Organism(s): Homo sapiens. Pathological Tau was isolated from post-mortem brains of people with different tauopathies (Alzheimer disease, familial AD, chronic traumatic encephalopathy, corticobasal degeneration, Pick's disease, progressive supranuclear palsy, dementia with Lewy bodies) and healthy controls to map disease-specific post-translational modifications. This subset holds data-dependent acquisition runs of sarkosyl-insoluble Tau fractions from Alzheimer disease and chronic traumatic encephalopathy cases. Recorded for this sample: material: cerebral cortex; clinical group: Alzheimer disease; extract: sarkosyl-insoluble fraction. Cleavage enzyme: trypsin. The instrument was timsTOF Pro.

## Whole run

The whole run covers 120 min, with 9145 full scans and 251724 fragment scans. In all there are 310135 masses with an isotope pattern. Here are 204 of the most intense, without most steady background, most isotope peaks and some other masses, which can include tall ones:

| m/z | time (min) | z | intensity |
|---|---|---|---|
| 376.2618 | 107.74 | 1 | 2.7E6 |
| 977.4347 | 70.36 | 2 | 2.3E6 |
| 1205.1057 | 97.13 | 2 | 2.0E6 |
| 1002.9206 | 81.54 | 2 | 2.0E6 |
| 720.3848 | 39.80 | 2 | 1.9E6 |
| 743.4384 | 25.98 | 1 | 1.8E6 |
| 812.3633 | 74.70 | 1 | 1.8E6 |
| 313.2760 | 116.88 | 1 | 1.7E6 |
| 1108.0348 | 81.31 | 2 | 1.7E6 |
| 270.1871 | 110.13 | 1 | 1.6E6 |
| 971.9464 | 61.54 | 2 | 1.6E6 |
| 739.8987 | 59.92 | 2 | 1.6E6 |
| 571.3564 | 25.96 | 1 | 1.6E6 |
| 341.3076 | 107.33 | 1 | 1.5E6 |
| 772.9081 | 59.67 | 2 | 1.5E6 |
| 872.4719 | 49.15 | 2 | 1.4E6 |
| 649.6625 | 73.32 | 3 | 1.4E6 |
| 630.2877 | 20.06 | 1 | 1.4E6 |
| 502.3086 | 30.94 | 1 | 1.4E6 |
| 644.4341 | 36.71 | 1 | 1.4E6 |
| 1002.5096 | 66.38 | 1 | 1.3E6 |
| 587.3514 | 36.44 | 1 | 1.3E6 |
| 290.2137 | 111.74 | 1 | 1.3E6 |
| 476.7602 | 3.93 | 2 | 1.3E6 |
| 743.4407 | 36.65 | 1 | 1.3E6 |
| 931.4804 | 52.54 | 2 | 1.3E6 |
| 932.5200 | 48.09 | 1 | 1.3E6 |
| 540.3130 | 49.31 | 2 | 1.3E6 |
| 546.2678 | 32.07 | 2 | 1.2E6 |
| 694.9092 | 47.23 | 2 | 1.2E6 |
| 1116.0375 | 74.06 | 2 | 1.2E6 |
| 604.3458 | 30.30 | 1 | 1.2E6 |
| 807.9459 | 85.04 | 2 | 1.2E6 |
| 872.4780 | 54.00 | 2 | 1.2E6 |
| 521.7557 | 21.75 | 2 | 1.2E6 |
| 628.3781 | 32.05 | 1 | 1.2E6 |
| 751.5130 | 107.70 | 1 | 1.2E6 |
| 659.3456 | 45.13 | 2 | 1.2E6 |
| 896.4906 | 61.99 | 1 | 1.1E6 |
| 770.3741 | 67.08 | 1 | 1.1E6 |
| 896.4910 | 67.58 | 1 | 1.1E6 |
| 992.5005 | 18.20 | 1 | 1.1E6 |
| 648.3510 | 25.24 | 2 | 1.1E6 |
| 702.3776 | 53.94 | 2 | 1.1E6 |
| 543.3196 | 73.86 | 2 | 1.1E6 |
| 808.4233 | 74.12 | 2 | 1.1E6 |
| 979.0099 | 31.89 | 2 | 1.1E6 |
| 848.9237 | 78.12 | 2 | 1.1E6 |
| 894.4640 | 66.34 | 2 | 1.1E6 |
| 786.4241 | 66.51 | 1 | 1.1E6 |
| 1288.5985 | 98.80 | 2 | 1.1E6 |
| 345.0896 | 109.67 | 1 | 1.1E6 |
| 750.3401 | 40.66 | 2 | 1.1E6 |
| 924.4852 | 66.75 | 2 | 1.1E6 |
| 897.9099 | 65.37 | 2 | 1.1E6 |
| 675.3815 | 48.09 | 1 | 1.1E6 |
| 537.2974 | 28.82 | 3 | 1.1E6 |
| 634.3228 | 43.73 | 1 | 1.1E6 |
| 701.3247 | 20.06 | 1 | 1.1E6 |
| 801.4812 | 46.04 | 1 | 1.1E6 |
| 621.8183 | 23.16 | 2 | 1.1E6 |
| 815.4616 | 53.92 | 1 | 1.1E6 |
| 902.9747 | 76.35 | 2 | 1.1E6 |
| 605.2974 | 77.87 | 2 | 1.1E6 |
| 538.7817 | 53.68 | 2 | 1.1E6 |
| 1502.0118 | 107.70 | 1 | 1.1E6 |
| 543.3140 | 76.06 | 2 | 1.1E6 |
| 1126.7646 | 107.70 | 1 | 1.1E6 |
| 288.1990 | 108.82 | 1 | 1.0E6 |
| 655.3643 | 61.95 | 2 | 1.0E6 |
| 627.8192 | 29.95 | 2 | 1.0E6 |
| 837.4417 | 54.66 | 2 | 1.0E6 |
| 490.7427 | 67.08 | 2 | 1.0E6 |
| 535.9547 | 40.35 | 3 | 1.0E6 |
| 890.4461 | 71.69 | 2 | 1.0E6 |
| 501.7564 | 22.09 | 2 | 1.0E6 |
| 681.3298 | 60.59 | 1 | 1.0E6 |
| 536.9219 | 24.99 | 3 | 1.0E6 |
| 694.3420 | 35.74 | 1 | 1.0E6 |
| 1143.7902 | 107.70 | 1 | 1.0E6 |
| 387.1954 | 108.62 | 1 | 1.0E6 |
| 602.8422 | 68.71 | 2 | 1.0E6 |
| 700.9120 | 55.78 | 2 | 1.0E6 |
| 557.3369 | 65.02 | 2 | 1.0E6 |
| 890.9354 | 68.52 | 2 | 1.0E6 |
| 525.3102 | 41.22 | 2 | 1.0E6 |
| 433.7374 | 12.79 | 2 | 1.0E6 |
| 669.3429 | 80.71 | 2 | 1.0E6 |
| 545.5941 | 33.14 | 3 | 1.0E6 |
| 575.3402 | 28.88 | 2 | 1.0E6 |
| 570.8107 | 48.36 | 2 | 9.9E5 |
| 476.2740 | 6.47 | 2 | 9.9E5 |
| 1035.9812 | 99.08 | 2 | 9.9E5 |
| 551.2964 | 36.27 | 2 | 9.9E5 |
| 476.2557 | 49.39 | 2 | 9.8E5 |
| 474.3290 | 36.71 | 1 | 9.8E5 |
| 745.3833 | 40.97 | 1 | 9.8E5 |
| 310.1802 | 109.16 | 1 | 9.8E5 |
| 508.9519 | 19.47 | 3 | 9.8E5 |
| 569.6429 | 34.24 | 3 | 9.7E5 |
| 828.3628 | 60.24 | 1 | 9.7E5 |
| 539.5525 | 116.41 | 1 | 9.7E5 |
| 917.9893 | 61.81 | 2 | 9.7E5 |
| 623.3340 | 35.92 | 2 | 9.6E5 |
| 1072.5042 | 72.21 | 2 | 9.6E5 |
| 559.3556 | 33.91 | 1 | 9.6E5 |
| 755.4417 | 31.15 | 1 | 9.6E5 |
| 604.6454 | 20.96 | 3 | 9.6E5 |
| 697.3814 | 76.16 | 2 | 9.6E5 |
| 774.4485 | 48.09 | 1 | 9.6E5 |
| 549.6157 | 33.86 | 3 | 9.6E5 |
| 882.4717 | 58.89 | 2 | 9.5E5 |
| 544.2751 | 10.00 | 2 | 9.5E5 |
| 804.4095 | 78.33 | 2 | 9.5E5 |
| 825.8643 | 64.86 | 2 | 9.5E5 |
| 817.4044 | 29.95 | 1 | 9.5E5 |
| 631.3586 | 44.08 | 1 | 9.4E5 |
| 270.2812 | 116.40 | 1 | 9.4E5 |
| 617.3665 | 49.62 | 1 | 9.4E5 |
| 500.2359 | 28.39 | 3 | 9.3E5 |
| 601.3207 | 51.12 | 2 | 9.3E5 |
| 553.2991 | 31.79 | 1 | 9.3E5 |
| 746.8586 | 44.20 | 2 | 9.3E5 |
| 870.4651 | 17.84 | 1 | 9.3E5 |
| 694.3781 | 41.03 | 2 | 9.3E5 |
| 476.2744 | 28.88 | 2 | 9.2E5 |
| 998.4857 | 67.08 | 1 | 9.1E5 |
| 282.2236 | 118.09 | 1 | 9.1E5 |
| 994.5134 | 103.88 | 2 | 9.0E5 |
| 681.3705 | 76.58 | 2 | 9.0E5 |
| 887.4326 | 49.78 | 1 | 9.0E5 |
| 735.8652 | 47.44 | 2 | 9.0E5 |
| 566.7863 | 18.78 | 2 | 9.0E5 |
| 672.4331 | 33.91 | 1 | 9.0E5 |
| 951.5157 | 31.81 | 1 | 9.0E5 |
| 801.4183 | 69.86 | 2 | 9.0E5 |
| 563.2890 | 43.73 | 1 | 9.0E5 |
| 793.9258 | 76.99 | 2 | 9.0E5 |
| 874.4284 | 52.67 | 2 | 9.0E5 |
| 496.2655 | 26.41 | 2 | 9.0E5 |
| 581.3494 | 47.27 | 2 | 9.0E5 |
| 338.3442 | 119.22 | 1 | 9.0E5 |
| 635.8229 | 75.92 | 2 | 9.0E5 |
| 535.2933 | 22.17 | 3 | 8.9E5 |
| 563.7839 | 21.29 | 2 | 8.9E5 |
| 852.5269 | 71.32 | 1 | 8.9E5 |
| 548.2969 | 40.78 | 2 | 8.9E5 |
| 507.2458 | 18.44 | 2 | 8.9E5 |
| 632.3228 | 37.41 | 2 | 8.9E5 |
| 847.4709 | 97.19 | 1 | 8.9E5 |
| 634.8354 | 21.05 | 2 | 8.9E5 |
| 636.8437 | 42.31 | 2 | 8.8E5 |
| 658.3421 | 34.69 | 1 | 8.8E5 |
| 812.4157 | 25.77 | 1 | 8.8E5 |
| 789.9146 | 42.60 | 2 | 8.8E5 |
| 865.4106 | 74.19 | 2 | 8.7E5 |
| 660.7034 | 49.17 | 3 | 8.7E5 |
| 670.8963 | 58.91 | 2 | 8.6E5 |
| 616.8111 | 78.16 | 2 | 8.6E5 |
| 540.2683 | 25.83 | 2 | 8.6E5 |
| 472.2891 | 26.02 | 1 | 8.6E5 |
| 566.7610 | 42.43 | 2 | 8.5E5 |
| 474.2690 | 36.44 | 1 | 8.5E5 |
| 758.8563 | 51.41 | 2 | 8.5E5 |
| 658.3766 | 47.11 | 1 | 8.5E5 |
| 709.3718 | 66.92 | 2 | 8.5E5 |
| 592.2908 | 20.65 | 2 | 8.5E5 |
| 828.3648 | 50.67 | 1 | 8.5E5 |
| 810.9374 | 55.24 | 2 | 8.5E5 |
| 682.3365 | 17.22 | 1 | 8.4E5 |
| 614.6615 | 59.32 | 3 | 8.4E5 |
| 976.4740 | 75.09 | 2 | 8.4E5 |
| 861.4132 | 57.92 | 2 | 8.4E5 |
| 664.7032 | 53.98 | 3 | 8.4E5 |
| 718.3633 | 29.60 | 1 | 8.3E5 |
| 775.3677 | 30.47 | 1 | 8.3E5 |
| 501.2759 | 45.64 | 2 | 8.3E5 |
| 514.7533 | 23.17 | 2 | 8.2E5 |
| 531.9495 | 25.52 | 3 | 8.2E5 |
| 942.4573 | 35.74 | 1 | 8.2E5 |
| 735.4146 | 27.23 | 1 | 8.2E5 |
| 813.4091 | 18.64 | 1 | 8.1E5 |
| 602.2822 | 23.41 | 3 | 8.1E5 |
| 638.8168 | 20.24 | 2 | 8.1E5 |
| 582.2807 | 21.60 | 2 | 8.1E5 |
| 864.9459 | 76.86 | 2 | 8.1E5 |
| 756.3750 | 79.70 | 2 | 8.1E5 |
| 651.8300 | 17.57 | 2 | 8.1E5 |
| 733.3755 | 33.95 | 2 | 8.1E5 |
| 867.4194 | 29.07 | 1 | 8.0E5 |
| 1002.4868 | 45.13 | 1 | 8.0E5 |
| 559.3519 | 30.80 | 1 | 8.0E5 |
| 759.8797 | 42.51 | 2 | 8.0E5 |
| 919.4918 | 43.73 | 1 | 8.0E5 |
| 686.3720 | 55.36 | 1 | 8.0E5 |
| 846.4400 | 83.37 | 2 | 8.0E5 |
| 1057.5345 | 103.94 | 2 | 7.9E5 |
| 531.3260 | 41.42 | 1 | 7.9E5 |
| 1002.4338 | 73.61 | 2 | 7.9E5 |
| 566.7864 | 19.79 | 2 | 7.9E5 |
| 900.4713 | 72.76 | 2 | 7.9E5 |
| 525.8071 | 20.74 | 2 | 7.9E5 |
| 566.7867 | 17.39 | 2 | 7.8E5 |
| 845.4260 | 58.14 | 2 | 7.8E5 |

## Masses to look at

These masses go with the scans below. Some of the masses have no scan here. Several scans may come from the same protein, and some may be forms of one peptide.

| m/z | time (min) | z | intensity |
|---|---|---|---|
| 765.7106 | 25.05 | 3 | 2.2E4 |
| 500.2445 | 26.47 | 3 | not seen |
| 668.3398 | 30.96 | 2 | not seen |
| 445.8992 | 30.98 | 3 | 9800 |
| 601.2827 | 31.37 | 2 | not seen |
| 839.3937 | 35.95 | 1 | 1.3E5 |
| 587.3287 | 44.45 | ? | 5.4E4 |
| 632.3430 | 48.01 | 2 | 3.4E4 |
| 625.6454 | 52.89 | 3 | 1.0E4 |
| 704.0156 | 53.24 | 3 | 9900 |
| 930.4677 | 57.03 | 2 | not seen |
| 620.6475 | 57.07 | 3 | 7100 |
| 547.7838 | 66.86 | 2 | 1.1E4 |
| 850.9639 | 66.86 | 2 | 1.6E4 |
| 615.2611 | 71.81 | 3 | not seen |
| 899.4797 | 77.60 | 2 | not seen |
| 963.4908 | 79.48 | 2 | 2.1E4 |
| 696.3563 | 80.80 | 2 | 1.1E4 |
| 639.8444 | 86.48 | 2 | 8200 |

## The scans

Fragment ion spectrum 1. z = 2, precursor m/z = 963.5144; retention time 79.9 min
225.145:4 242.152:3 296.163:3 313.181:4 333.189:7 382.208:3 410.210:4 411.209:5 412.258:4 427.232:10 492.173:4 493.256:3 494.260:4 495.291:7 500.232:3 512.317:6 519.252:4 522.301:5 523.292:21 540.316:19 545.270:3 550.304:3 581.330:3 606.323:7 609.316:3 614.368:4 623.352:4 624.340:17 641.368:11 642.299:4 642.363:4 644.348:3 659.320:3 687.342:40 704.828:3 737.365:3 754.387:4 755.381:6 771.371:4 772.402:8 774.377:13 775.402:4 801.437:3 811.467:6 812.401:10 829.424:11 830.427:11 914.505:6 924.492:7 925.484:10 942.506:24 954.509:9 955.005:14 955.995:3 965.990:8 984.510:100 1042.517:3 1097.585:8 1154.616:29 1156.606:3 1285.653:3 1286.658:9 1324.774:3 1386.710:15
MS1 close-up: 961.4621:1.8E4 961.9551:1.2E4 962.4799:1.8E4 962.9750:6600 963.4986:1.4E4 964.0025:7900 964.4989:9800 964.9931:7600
Proposed sequence: QLANITMGLPLSPAADSAR
Reliability: 99%
Next best: -
Source protein: WD repeat-containing protein 7 (WDR7, Q9Y4E6)
What each peak is: 242.152 b2; 296.163 b3-NH3; 313.181 b3; 333.189 y3; 410.210 b4-NH3; 412.258 internal LANI; 427.232 b4; 512.317 a5; 519.252 y5; 522.301 b5-H2O; 523.292 b5-NH3; 540.316 b5; 623.352 b6-H2O; 624.340 b6-NH3; 641.368 b6; 687.342 y7; 754.387 b7-H2O; 755.381 b7-NH3; 772.402 b7; 774.377 y8; 812.401 b8-NH3; 829.424 b8; 830.427 b8 isotope; 924.492 b9-H2O; 925.484 b9-NH3; 942.506 b9; 954.509 precursor-H2O 2+; 955.005 precursor-NH3 2+; 984.510 y10; 1097.585 y11; 1154.616 y12; 1285.653 y13; 1386.710 y14

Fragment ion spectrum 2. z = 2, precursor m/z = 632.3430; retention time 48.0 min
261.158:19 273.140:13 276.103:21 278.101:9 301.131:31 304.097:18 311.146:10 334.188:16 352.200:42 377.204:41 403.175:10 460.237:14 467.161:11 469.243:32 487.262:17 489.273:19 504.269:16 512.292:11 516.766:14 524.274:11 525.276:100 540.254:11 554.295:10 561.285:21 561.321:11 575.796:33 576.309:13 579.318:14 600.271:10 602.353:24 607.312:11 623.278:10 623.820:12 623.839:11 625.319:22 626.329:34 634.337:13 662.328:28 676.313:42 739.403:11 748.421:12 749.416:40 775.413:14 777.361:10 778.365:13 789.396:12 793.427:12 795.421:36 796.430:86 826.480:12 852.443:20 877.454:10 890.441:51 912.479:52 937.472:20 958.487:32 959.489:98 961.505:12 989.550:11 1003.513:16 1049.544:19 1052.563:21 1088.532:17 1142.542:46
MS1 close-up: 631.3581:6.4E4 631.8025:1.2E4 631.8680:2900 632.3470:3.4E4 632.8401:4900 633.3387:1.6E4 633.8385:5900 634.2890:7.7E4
Proposed sequence: ITHYFIDLNK
Reliability: 99%
Next best: -
Source protein: Phytanoyl-CoA hydroxylase-interacting protein-like (PHYHIPL, Q96FC7)
What each peak is: 261.158 y2; 334.188 b3-H2O; 352.200 b3; 489.273 y4; 516.766 y8-NH3 2+; 525.276 y8 2+; 561.285 internal HYFI; 575.796 y9 2+; 602.353 y5; 623.820 precursor-NH3 2+; 634.337 a5; 662.328 b5; 749.416 y6; 775.413 b6; 890.441 b7; 912.479 y7; 1003.513 b8; 1049.544 y8

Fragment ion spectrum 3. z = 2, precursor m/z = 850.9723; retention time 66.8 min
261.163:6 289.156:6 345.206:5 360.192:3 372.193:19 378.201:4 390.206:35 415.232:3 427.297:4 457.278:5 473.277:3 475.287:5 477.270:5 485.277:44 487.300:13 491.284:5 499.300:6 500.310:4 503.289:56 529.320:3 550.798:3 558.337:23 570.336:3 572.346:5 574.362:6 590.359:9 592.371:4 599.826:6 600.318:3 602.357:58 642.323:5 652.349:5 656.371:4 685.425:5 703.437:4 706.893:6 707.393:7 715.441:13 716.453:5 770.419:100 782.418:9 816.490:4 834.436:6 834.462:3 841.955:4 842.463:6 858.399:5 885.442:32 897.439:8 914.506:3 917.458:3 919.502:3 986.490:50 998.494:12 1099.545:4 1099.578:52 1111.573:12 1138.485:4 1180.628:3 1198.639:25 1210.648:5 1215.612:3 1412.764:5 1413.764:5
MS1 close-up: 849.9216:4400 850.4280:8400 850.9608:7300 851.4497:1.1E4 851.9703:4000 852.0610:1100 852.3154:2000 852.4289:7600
Proposed sequence: unknown

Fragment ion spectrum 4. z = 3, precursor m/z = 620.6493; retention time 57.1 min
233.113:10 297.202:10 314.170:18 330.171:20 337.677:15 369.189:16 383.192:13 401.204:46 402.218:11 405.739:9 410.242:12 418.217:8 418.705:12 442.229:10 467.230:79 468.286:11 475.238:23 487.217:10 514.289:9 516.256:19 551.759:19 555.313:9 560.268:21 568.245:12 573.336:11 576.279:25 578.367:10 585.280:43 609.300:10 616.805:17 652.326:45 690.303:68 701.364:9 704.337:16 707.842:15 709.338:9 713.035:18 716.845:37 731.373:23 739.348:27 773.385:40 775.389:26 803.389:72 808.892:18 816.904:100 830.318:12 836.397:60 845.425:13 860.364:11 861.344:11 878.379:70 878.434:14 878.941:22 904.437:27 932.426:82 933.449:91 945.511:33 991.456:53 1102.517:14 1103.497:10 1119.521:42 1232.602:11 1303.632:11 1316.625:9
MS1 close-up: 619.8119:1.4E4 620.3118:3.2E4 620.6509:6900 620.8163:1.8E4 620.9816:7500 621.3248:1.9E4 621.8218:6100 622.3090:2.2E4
Proposed sequence: NLSLEAIQLC[+71.0371]DRDGNK
Reliability: 99%
Next best: -
Source protein: Phytanoyl-CoA hydroxylase-interacting protein-like (PHYHIPL, Q96FC7)
What each peak is: 314.170 internal LEA; 401.204 internal SLEA; 410.242 b4-H2O; 442.229 internal EAIQ; 551.759 y9-NH3 2+; 560.268 y9 2+; 616.805 y10 2+; 652.326 y11 2+; 704.337 y6; 707.842 y12-H2O 2+; 716.845 y12 2+; 773.385 y13 2+; 816.904 y14 2+; 860.364 y7-H2O; 861.344 y7-NH3; 878.379 y7; 991.456 y8; 1119.521 y9; 1232.602 y10; 1303.632 y11

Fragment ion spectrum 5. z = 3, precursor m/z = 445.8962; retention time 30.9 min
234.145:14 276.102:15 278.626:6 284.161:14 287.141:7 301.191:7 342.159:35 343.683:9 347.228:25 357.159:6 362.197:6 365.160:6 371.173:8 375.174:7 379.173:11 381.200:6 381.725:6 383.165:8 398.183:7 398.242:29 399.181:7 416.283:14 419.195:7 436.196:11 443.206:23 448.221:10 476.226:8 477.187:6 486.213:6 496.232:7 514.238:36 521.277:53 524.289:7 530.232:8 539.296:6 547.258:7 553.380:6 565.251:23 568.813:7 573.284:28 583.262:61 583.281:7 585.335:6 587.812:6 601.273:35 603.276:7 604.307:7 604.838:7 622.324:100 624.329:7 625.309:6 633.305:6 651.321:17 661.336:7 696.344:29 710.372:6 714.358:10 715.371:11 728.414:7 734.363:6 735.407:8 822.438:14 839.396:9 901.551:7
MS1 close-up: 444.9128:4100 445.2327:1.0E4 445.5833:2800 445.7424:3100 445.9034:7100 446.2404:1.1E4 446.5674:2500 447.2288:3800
Proposed sequence: FGHTASITC[+71.0371]LSK
Reliability: 99%
Next best: -
Source protein: WD repeat-containing protein 7 (WDR7, Q9Y4E6)
What each peak is: 234.145 y2; 276.102 internal TC[+71.0371]; 342.159 b3; 347.228 y3; 443.206 b4; 496.232 b5-H2O; 514.238 b5; 521.277 y4; 583.262 b6-H2O; 601.273 b6; 604.307 y5-H2O; 622.324 y5; 696.344 b7-H2O; 714.358 b7; 735.407 y6; 822.438 y7

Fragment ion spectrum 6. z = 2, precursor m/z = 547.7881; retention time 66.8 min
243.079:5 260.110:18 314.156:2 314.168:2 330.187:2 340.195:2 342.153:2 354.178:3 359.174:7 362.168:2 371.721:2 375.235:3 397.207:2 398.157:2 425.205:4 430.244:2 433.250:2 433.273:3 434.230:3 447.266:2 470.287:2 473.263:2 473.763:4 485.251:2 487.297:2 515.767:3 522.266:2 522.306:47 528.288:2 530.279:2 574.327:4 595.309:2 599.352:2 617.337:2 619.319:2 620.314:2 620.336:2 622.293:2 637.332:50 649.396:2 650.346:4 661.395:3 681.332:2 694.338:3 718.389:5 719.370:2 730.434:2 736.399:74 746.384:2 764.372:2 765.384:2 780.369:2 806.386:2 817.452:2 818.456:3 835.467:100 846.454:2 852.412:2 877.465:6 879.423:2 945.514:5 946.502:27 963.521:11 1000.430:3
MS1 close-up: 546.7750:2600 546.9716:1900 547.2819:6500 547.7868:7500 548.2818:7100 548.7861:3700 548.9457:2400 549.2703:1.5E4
Proposed sequence: MQVVDFLSR
Reliability: 99%
Next best: -
Source protein: NIF3-like protein 1 (NIF3L1, Q9GZT8)
What each peak is: 243.079 b2-NH3; 260.110 b2; 342.153 b3-NH3; 359.174 b3; 362.168 internal VDF; 375.235 y3; 473.263 y8-H2O 2+; 522.306 y4; 619.319 y5-H2O; 620.314 y5-NH3; 637.332 y5; 718.389 y6-H2O; 719.370 y6-NH3; 736.399 y6; 817.452 y7-H2O; 835.467 y7; 945.514 y8-H2O; 946.502 y8-NH3; 963.521 y8

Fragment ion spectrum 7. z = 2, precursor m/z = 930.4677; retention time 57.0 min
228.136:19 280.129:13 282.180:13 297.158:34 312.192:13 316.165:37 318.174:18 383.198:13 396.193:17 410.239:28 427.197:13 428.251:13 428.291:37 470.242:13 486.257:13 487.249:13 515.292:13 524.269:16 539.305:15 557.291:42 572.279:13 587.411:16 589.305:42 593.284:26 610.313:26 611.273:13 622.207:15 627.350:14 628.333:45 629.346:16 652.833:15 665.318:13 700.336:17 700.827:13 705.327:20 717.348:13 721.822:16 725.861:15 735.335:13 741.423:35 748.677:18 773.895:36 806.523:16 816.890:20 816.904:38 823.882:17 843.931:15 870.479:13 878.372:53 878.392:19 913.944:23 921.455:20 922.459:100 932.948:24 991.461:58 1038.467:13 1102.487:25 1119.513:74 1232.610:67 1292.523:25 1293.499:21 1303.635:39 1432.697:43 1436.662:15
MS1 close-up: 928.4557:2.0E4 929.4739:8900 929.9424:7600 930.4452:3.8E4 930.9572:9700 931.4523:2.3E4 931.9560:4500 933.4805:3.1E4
The same neutral mass as scan 4, in a different charge state and at about the same time. Recurring here: that scan's y7, y8, y9, y10, y11 and y14 2+.
Proposed sequence: NLSLEAIQLC[+71.0371]DRDGNK
Reliability: 99%
Next best: -
Source protein: Phytanoyl-CoA hydroxylase-interacting protein-like (PHYHIPL, Q96FC7)
What each peak is: 228.136 b2; 297.158 b3-H2O; 318.174 y3; 410.239 b4-H2O; 428.251 b4; 557.291 b5; 572.279 y5-NH3; 589.305 y5; 610.313 b6-H2O; 628.333 b6; 741.423 b7; 816.904 y14 2+; 878.372 y7; 921.455 precursor-H2O 2+; 991.461 y8; 1102.487 y9-NH3; 1119.513 y9; 1232.610 y10; 1303.635 y11; 1432.697 y12

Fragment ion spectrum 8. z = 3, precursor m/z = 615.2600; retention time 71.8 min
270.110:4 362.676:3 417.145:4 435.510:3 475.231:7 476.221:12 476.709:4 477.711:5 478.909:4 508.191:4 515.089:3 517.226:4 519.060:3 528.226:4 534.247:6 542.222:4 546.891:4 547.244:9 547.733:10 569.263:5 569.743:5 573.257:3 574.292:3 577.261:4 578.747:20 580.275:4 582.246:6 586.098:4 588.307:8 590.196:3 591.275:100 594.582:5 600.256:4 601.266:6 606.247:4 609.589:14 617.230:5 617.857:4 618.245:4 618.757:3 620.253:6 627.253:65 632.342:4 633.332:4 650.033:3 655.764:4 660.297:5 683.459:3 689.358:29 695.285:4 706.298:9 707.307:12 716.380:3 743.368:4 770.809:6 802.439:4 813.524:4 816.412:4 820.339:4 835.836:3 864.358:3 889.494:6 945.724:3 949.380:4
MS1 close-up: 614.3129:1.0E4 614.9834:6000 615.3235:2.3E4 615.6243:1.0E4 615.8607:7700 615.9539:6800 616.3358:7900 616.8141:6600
Proposed sequence: unidentified

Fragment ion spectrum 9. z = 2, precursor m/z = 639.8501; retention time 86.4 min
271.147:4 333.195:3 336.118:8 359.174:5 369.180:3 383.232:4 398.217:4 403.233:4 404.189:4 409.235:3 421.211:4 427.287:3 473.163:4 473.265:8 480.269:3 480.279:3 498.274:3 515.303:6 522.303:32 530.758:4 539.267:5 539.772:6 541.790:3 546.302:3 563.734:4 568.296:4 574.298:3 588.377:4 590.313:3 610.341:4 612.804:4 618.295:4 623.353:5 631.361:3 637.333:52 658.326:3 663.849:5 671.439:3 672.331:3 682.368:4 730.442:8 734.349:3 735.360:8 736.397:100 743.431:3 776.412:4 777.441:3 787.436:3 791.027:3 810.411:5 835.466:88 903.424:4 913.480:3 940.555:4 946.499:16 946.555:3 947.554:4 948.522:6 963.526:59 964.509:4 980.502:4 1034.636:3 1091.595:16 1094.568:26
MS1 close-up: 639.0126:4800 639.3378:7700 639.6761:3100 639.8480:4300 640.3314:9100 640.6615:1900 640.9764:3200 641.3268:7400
Against scan 6, the neutral mass is about 184.12 Da heavier. Shared peaks include scan 6's y4, y5, y6, y7 and y8.
Proposed sequence: ALMQVVDFLSR
Reliability: 99%
Next best: -
Source protein: NIF3-like protein 1 (NIF3L1, Q9GZT8)
What each peak is: 359.174 internal MQV; 409.235 y7-H2O 2+; 473.265 y8-H2O 2+; 522.303 y4; 637.333 y5; 736.397 y6; 835.466 y7; 946.499 y8-NH3; 963.526 y8; 1094.568 y9

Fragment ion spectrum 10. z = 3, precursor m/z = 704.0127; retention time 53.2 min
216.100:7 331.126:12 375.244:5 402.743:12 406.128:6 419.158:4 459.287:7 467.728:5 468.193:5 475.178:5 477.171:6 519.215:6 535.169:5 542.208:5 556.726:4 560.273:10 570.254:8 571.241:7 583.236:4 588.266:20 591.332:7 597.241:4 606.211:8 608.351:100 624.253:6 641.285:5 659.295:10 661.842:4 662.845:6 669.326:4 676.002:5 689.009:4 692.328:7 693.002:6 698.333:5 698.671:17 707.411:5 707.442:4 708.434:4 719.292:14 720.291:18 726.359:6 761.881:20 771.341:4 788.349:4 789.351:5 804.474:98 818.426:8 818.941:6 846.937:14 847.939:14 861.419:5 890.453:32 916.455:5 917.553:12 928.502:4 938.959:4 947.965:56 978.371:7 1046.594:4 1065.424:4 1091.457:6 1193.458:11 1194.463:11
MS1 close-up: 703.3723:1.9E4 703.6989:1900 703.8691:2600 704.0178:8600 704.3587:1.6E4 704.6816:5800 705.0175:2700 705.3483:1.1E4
Proposed sequence: SQDSGIAEM[+15.9949]EELPVPHNIK
Reliability: 99%
Next best: -
Source protein: Phytanoyl-CoA hydroxylase-interacting protein-like (PHYHIPL, Q96FC7)
What each peak is: 216.100 b2; 331.126 b3; 402.743 y7 2+; 406.128 internal EM[+15.9949]E; 459.287 y8 2+; 475.178 b5; 519.215 internal M[+15.9949]EEL; 535.169 internal EM[+15.9949]EE; 570.254 b6-H2O; 571.241 b6-NH3; 588.266 b6; 591.332 y5-NH3; 608.351 y5; 641.285 b7-H2O; 659.295 b7; 661.842 y11 2+; 698.333 precursor-NH3 3+; 707.411 y6; 726.359 y12 2+; 761.881 y13 2+; 788.349 b8; 804.474 y7; 818.426 y14 2+; 846.937 y15 2+; 890.453 y16 2+; 917.553 y8; 938.959 y17-H2O 2+; 947.965 y17 2+; 1046.594 y9; 1193.458 b11; 1194.463 b11 isotope

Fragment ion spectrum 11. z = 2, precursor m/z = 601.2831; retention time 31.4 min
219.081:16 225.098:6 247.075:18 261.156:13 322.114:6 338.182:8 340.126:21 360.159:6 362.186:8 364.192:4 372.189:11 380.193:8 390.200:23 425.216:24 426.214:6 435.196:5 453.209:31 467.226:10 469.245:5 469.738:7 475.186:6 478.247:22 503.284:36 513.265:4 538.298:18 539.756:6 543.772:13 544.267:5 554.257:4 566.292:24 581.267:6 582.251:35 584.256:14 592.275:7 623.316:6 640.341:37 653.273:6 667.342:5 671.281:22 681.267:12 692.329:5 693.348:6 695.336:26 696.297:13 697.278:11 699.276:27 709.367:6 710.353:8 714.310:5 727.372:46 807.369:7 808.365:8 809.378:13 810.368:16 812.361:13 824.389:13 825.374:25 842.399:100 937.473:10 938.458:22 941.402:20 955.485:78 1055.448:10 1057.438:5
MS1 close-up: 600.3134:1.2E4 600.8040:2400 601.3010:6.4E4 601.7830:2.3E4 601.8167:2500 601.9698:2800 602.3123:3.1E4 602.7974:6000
Proposed sequence: DMLDSHLENK
Reliability: 99%
Next best: -
Source protein: NIF3-like protein 1 (NIF3L1, Q9GZT8)
What each peak is: 219.081 a2; 225.098 internal SH; 247.075 b2; 261.156 y2; 322.114 internal DSH-H2O; 338.182 internal SHL; 340.126 internal DSH; 360.159 b3; 364.192 y6 2+; 372.189 y3-H2O; 380.193 internal HLE; 390.200 y3; 453.209 internal LDSH; 467.226 internal SHLE; 469.245 y8-H2O 2+; 469.738 y8-NH3 2+; 475.186 b4; 478.247 y8 2+; 503.284 y4; 543.772 y9 2+; 592.275 precursor-H2O 2+; 623.316 y5-NH3; 640.341 y5; 671.281 a6; 681.267 b6-H2O; 699.276 b6; 709.367 y6-H2O; 710.353 y6-NH3; 727.372 y6; 812.361 b7; 824.389 y7-H2O; 825.374 y7-NH3; 842.399 y7; 937.473 y8-H2O; 938.458 y8-NH3; 941.402 b8; 955.485 y8; 1055.448 b9

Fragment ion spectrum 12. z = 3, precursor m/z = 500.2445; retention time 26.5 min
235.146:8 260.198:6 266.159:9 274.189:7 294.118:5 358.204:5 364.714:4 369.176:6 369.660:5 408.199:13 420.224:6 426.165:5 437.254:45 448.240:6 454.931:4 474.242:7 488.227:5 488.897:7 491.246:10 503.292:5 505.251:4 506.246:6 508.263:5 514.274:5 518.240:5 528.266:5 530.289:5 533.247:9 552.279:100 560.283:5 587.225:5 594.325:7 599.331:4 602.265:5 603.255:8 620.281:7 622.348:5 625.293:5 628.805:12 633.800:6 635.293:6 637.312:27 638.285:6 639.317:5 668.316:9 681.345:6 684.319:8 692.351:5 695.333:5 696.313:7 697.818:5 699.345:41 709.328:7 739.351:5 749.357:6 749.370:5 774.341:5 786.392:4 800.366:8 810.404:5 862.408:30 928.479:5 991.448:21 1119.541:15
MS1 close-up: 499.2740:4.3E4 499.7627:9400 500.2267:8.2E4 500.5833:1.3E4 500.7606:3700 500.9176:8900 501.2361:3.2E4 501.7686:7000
Proposed sequence: NQHKEYFDYVR
Reliability: 99%
Next best: -
Source protein: Phytanoyl-CoA hydroxylase-interacting protein-like (PHYHIPL, Q96FC7)
What each peak is: 266.159 internal HK; 274.189 y2; 420.224 y3-NH3; 426.165 internal YFD; 437.254 y3; 491.246 b4-NH3; 508.263 b4; 552.279 y4; 560.283 y8 2+; 620.281 b5-NH3; 628.805 y9 2+; 637.312 b5; 681.345 y5-H2O; 684.319 y10-NH3 2+; 699.345 y5; 800.366 b6; 862.408 y6; 991.448 y7; 1119.541 y8

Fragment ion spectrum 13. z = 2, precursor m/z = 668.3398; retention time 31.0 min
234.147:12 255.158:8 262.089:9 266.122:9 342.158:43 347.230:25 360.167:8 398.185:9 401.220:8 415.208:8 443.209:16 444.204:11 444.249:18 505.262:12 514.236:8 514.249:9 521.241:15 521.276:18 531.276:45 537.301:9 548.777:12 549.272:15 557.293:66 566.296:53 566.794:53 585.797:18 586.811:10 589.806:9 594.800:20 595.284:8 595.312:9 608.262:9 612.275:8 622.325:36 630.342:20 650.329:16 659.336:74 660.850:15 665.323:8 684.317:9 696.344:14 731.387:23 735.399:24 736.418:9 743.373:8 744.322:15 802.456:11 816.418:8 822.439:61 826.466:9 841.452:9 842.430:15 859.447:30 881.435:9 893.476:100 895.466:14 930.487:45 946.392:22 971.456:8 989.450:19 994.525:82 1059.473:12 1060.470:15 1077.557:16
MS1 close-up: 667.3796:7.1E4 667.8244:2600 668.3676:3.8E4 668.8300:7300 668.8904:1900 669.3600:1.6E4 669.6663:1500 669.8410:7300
Same neutral mass as scan 5, at another charge and at about the same time. Shared peaks include that scan's b4, b5, y2, y3, y4, y5, y6 and y7.
Proposed sequence: FGHTASITC[+71.0371]LSK
Reliability: 99%
Next best: -
Source protein: WD repeat-containing protein 7 (WDR7, Q9Y4E6)
What each peak is: 234.147 y2; 342.158 b3; 347.230 y3; 415.208 a4; 443.209 b4; 514.236 b5; 521.276 y4; 557.293 y10-H2O 2+; 566.296 y10 2+; 566.794 y10 2+ isotope; 585.797 y11-H2O 2+; 594.800 y11 2+; 595.284 b11 2+; 622.325 y5; 659.336 precursor-H2O 2+; 696.344 b7-H2O; 735.399 y6; 822.439 y7; 893.476 y8; 989.450 b9; 994.525 y9

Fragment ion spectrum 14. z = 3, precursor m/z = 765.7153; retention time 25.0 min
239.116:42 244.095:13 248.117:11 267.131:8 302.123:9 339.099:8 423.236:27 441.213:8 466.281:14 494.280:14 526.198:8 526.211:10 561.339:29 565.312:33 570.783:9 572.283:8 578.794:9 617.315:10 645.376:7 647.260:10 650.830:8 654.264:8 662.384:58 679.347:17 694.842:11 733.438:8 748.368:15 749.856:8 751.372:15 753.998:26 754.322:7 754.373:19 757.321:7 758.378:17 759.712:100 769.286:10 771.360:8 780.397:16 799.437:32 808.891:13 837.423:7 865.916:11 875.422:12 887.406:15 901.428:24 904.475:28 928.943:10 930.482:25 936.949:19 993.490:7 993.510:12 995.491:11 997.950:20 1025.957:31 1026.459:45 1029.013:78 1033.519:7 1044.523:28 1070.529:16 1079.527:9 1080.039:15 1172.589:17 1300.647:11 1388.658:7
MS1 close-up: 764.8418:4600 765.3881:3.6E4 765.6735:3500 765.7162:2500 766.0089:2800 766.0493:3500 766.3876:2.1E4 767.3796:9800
Proposed sequence: HTALAANTQSQQNMHTTTLAR
Reliability: 99%
Next best: -
Source protein: WD repeat-containing protein 7 (WDR7, Q9Y4E6)
What each peak is: 239.116 b2; 423.236 b4; 466.281 a5; 494.280 b5; 561.339 y5; 565.312 b6; 650.830 y11 2+; 662.384 y6; 679.347 b7; 749.856 y13-NH3 2+; 758.378 y13 2+; 759.712 precursor-H2O 3+; 780.397 b8; 799.437 y7; 808.891 y14 2+; 865.916 y15 2+; 901.428 y16 2+; 930.482 y8; 936.949 y17 2+; 993.490 y18 2+; 995.491 b10; 1029.013 y19 2+; 1044.523 y9; 1070.529 y20-H2O 2+; 1079.527 y20 2+; 1172.589 y10; 1300.647 y11

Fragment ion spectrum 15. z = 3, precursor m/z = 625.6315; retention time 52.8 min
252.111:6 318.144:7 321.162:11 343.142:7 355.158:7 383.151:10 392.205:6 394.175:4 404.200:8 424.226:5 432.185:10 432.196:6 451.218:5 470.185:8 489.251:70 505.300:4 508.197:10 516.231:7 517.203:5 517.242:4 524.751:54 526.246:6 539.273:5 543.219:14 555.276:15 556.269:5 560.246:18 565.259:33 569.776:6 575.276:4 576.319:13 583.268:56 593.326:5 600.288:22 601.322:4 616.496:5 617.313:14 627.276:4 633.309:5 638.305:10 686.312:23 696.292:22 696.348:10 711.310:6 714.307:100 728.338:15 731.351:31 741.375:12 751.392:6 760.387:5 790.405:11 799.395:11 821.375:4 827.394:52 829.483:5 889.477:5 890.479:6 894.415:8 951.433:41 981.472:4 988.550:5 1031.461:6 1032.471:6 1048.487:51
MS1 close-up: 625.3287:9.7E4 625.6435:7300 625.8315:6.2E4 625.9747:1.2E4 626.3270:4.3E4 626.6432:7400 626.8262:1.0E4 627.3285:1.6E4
Proposed sequence: GGHMSLMLPGYNQPAC[+71.0371]K
Reliability: 99%
Next best: -
Source protein: WD repeat-containing protein 7 (WDR7, Q9Y4E6)
What each peak is: 252.111 b3; 318.144 internal PGY; 321.162 y2; 343.142 internal PAC[+71.0371]; 355.158 a4; 383.151 b4; 470.185 b5; 489.251 y4; 516.231 y9-NH3 2+; 524.751 y9 2+; 555.276 a6; 560.246 internal PGYNQ; 565.259 b6-H2O; 583.268 b6; 600.288 y5-NH3; 617.313 y5; 638.305 y11-NH3 2+; 686.312 a7; 696.292 b7-H2O; 714.307 b7; 731.351 y6; 799.395 a8; 827.394 b8; 894.415 y7; 951.433 y8; 981.472 b10; 1031.461 y9-NH3; 1032.471 y9-NH3 isotope; 1048.487 y9

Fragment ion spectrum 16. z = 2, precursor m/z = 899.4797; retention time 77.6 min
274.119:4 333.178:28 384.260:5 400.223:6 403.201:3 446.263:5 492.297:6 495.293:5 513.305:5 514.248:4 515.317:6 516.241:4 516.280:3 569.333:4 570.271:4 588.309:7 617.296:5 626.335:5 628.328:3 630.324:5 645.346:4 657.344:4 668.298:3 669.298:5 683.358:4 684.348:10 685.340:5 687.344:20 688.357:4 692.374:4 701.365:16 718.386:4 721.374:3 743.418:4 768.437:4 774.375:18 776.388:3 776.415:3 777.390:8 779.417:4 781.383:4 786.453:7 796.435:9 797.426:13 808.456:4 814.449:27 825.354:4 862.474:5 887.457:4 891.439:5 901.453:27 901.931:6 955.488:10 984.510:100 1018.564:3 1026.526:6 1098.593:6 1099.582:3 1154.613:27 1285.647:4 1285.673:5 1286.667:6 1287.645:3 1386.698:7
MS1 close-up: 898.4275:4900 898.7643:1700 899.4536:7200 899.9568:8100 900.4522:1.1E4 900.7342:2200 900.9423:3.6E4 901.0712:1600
Compared with scan 1, the neutral mass is about 128.07 Da lighter. The peaks in common include scan 1's y7, y8, y10, y12, y13 and y14. Shifted by that mass: scan 1's b6 to 513.305 (b5 here), b8 to 701.365 (b7 here), b9 to 814.449 (b8 here).
Proposed sequence: LANITMGLPLSPAADSAR
Reliability: 90%
Next best: -
Source protein: WD repeat-containing protein 7 (WDR7, Q9Y4E6)
What each peak is: 403.201 internal ITMG; 495.293 b5-H2O; 513.305 b5; 626.335 b6-H2O; 683.358 b7-H2O; 685.340 y14-NH3 2+; 687.344 y7; 701.365 b7; 774.375 y8; 786.453 a8; 796.435 b8-H2O; 797.426 b8-NH3; 814.449 b8; 887.457 y9; 984.510 y10; 1154.613 y12; 1285.647 y13; 1386.698 y14

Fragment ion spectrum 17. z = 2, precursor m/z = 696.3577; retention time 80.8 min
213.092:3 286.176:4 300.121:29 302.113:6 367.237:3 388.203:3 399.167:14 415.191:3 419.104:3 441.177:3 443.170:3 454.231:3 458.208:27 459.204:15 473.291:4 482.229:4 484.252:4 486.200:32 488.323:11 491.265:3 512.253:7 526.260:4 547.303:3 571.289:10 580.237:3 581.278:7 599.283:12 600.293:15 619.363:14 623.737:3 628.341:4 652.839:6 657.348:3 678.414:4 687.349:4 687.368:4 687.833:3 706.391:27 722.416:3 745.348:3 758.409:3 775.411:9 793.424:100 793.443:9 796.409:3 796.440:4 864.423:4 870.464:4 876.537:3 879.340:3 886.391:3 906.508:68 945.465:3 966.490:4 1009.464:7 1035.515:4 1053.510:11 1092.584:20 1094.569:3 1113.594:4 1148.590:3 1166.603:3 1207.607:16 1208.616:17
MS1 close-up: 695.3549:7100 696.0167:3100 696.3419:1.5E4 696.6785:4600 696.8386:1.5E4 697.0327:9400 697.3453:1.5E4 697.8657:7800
Proposed sequence: SPDWISSMSIIR
Reliability: 99%
Next best: -
Source protein: WD repeat-containing protein 7 (WDR7, Q9Y4E6)
What each peak is: 300.121 b3; 302.113 internal DW; 388.203 y7-H2O 2+; 399.167 internal PDW; 486.200 b4; 488.323 y4; 512.253 internal PDWI; 571.289 a5; 581.278 b5-H2O; 599.283 b5; 619.363 y5; 652.839 y11 2+; 687.349 precursor-H2O 2+; 687.833 precursor-NH3 2+; 706.391 y6; 775.411 y7-H2O; 793.424 y7; 886.391 b8-H2O; 906.508 y8; 1092.584 y9; 1207.607 y10; 1208.616 y10 isotope

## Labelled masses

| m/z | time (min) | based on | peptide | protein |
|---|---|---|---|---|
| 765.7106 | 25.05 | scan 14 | HTALAANTQSQQNMHTTTLAR | WDR7 |
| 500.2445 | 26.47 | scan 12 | NQHKEYFDYVR | PHYHIPL |
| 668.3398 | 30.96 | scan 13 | FGHTASITC[+71.0371]LSK | WDR7 |
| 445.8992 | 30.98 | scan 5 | FGHTASITC[+71.0371]LSK | WDR7 |
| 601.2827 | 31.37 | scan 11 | DMLDSHLENK | NIF3L1 |
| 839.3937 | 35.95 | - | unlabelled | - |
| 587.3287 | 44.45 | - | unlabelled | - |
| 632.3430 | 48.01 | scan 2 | ITHYFIDLNK | PHYHIPL |
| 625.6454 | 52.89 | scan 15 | GGHMSLMLPGYNQPAC[+71.0371]K | WDR7 |
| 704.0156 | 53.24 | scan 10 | SQDSGIAEM[+15.9949]EELPVPHNIK | PHYHIPL |
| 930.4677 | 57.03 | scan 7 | NLSLEAIQLC[+71.0371]DRDGNK | PHYHIPL |
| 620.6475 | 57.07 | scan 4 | NLSLEAIQLC[+71.0371]DRDGNK | PHYHIPL |
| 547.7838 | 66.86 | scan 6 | MQVVDFLSR | NIF3L1 |
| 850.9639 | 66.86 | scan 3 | unlabelled | - |
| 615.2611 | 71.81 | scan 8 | unlabelled | - |
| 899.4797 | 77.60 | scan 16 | LANITMGLPLSPAADSAR | WDR7 |
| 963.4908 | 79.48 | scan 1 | QLANITMGLPLSPAADSAR | WDR7 |
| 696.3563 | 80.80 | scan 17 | SPDWISSMSIIR | WDR7 |
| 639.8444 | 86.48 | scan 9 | ALMQVVDFLSR | NIF3L1 |

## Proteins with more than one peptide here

- Scans 1, 5, 13, 14, 15, 16 and 17: 6 peptides of WD repeat-containing protein 7 (WDR7, Q9Y4E6). These scans cover residues 61-72, 157-168, 841-857, 1235-1253 and 1281-1301 of its 1490 residues.
- Scans 2, 4, 7, 10 and 12: 4 peptides of Phytanoyl-CoA hydroxylase-interacting protein-like (PHYHIPL, Q96FC7). These scans cover residues 23-57, 80-89 and 189-199 of its 376 residues.
- Scans 6, 9 and 11: 3 peptides of NIF3-like protein 1 (NIF3L1, Q9GZT8). These scans cover residues 217-227 and 352-361 of its 377 residues.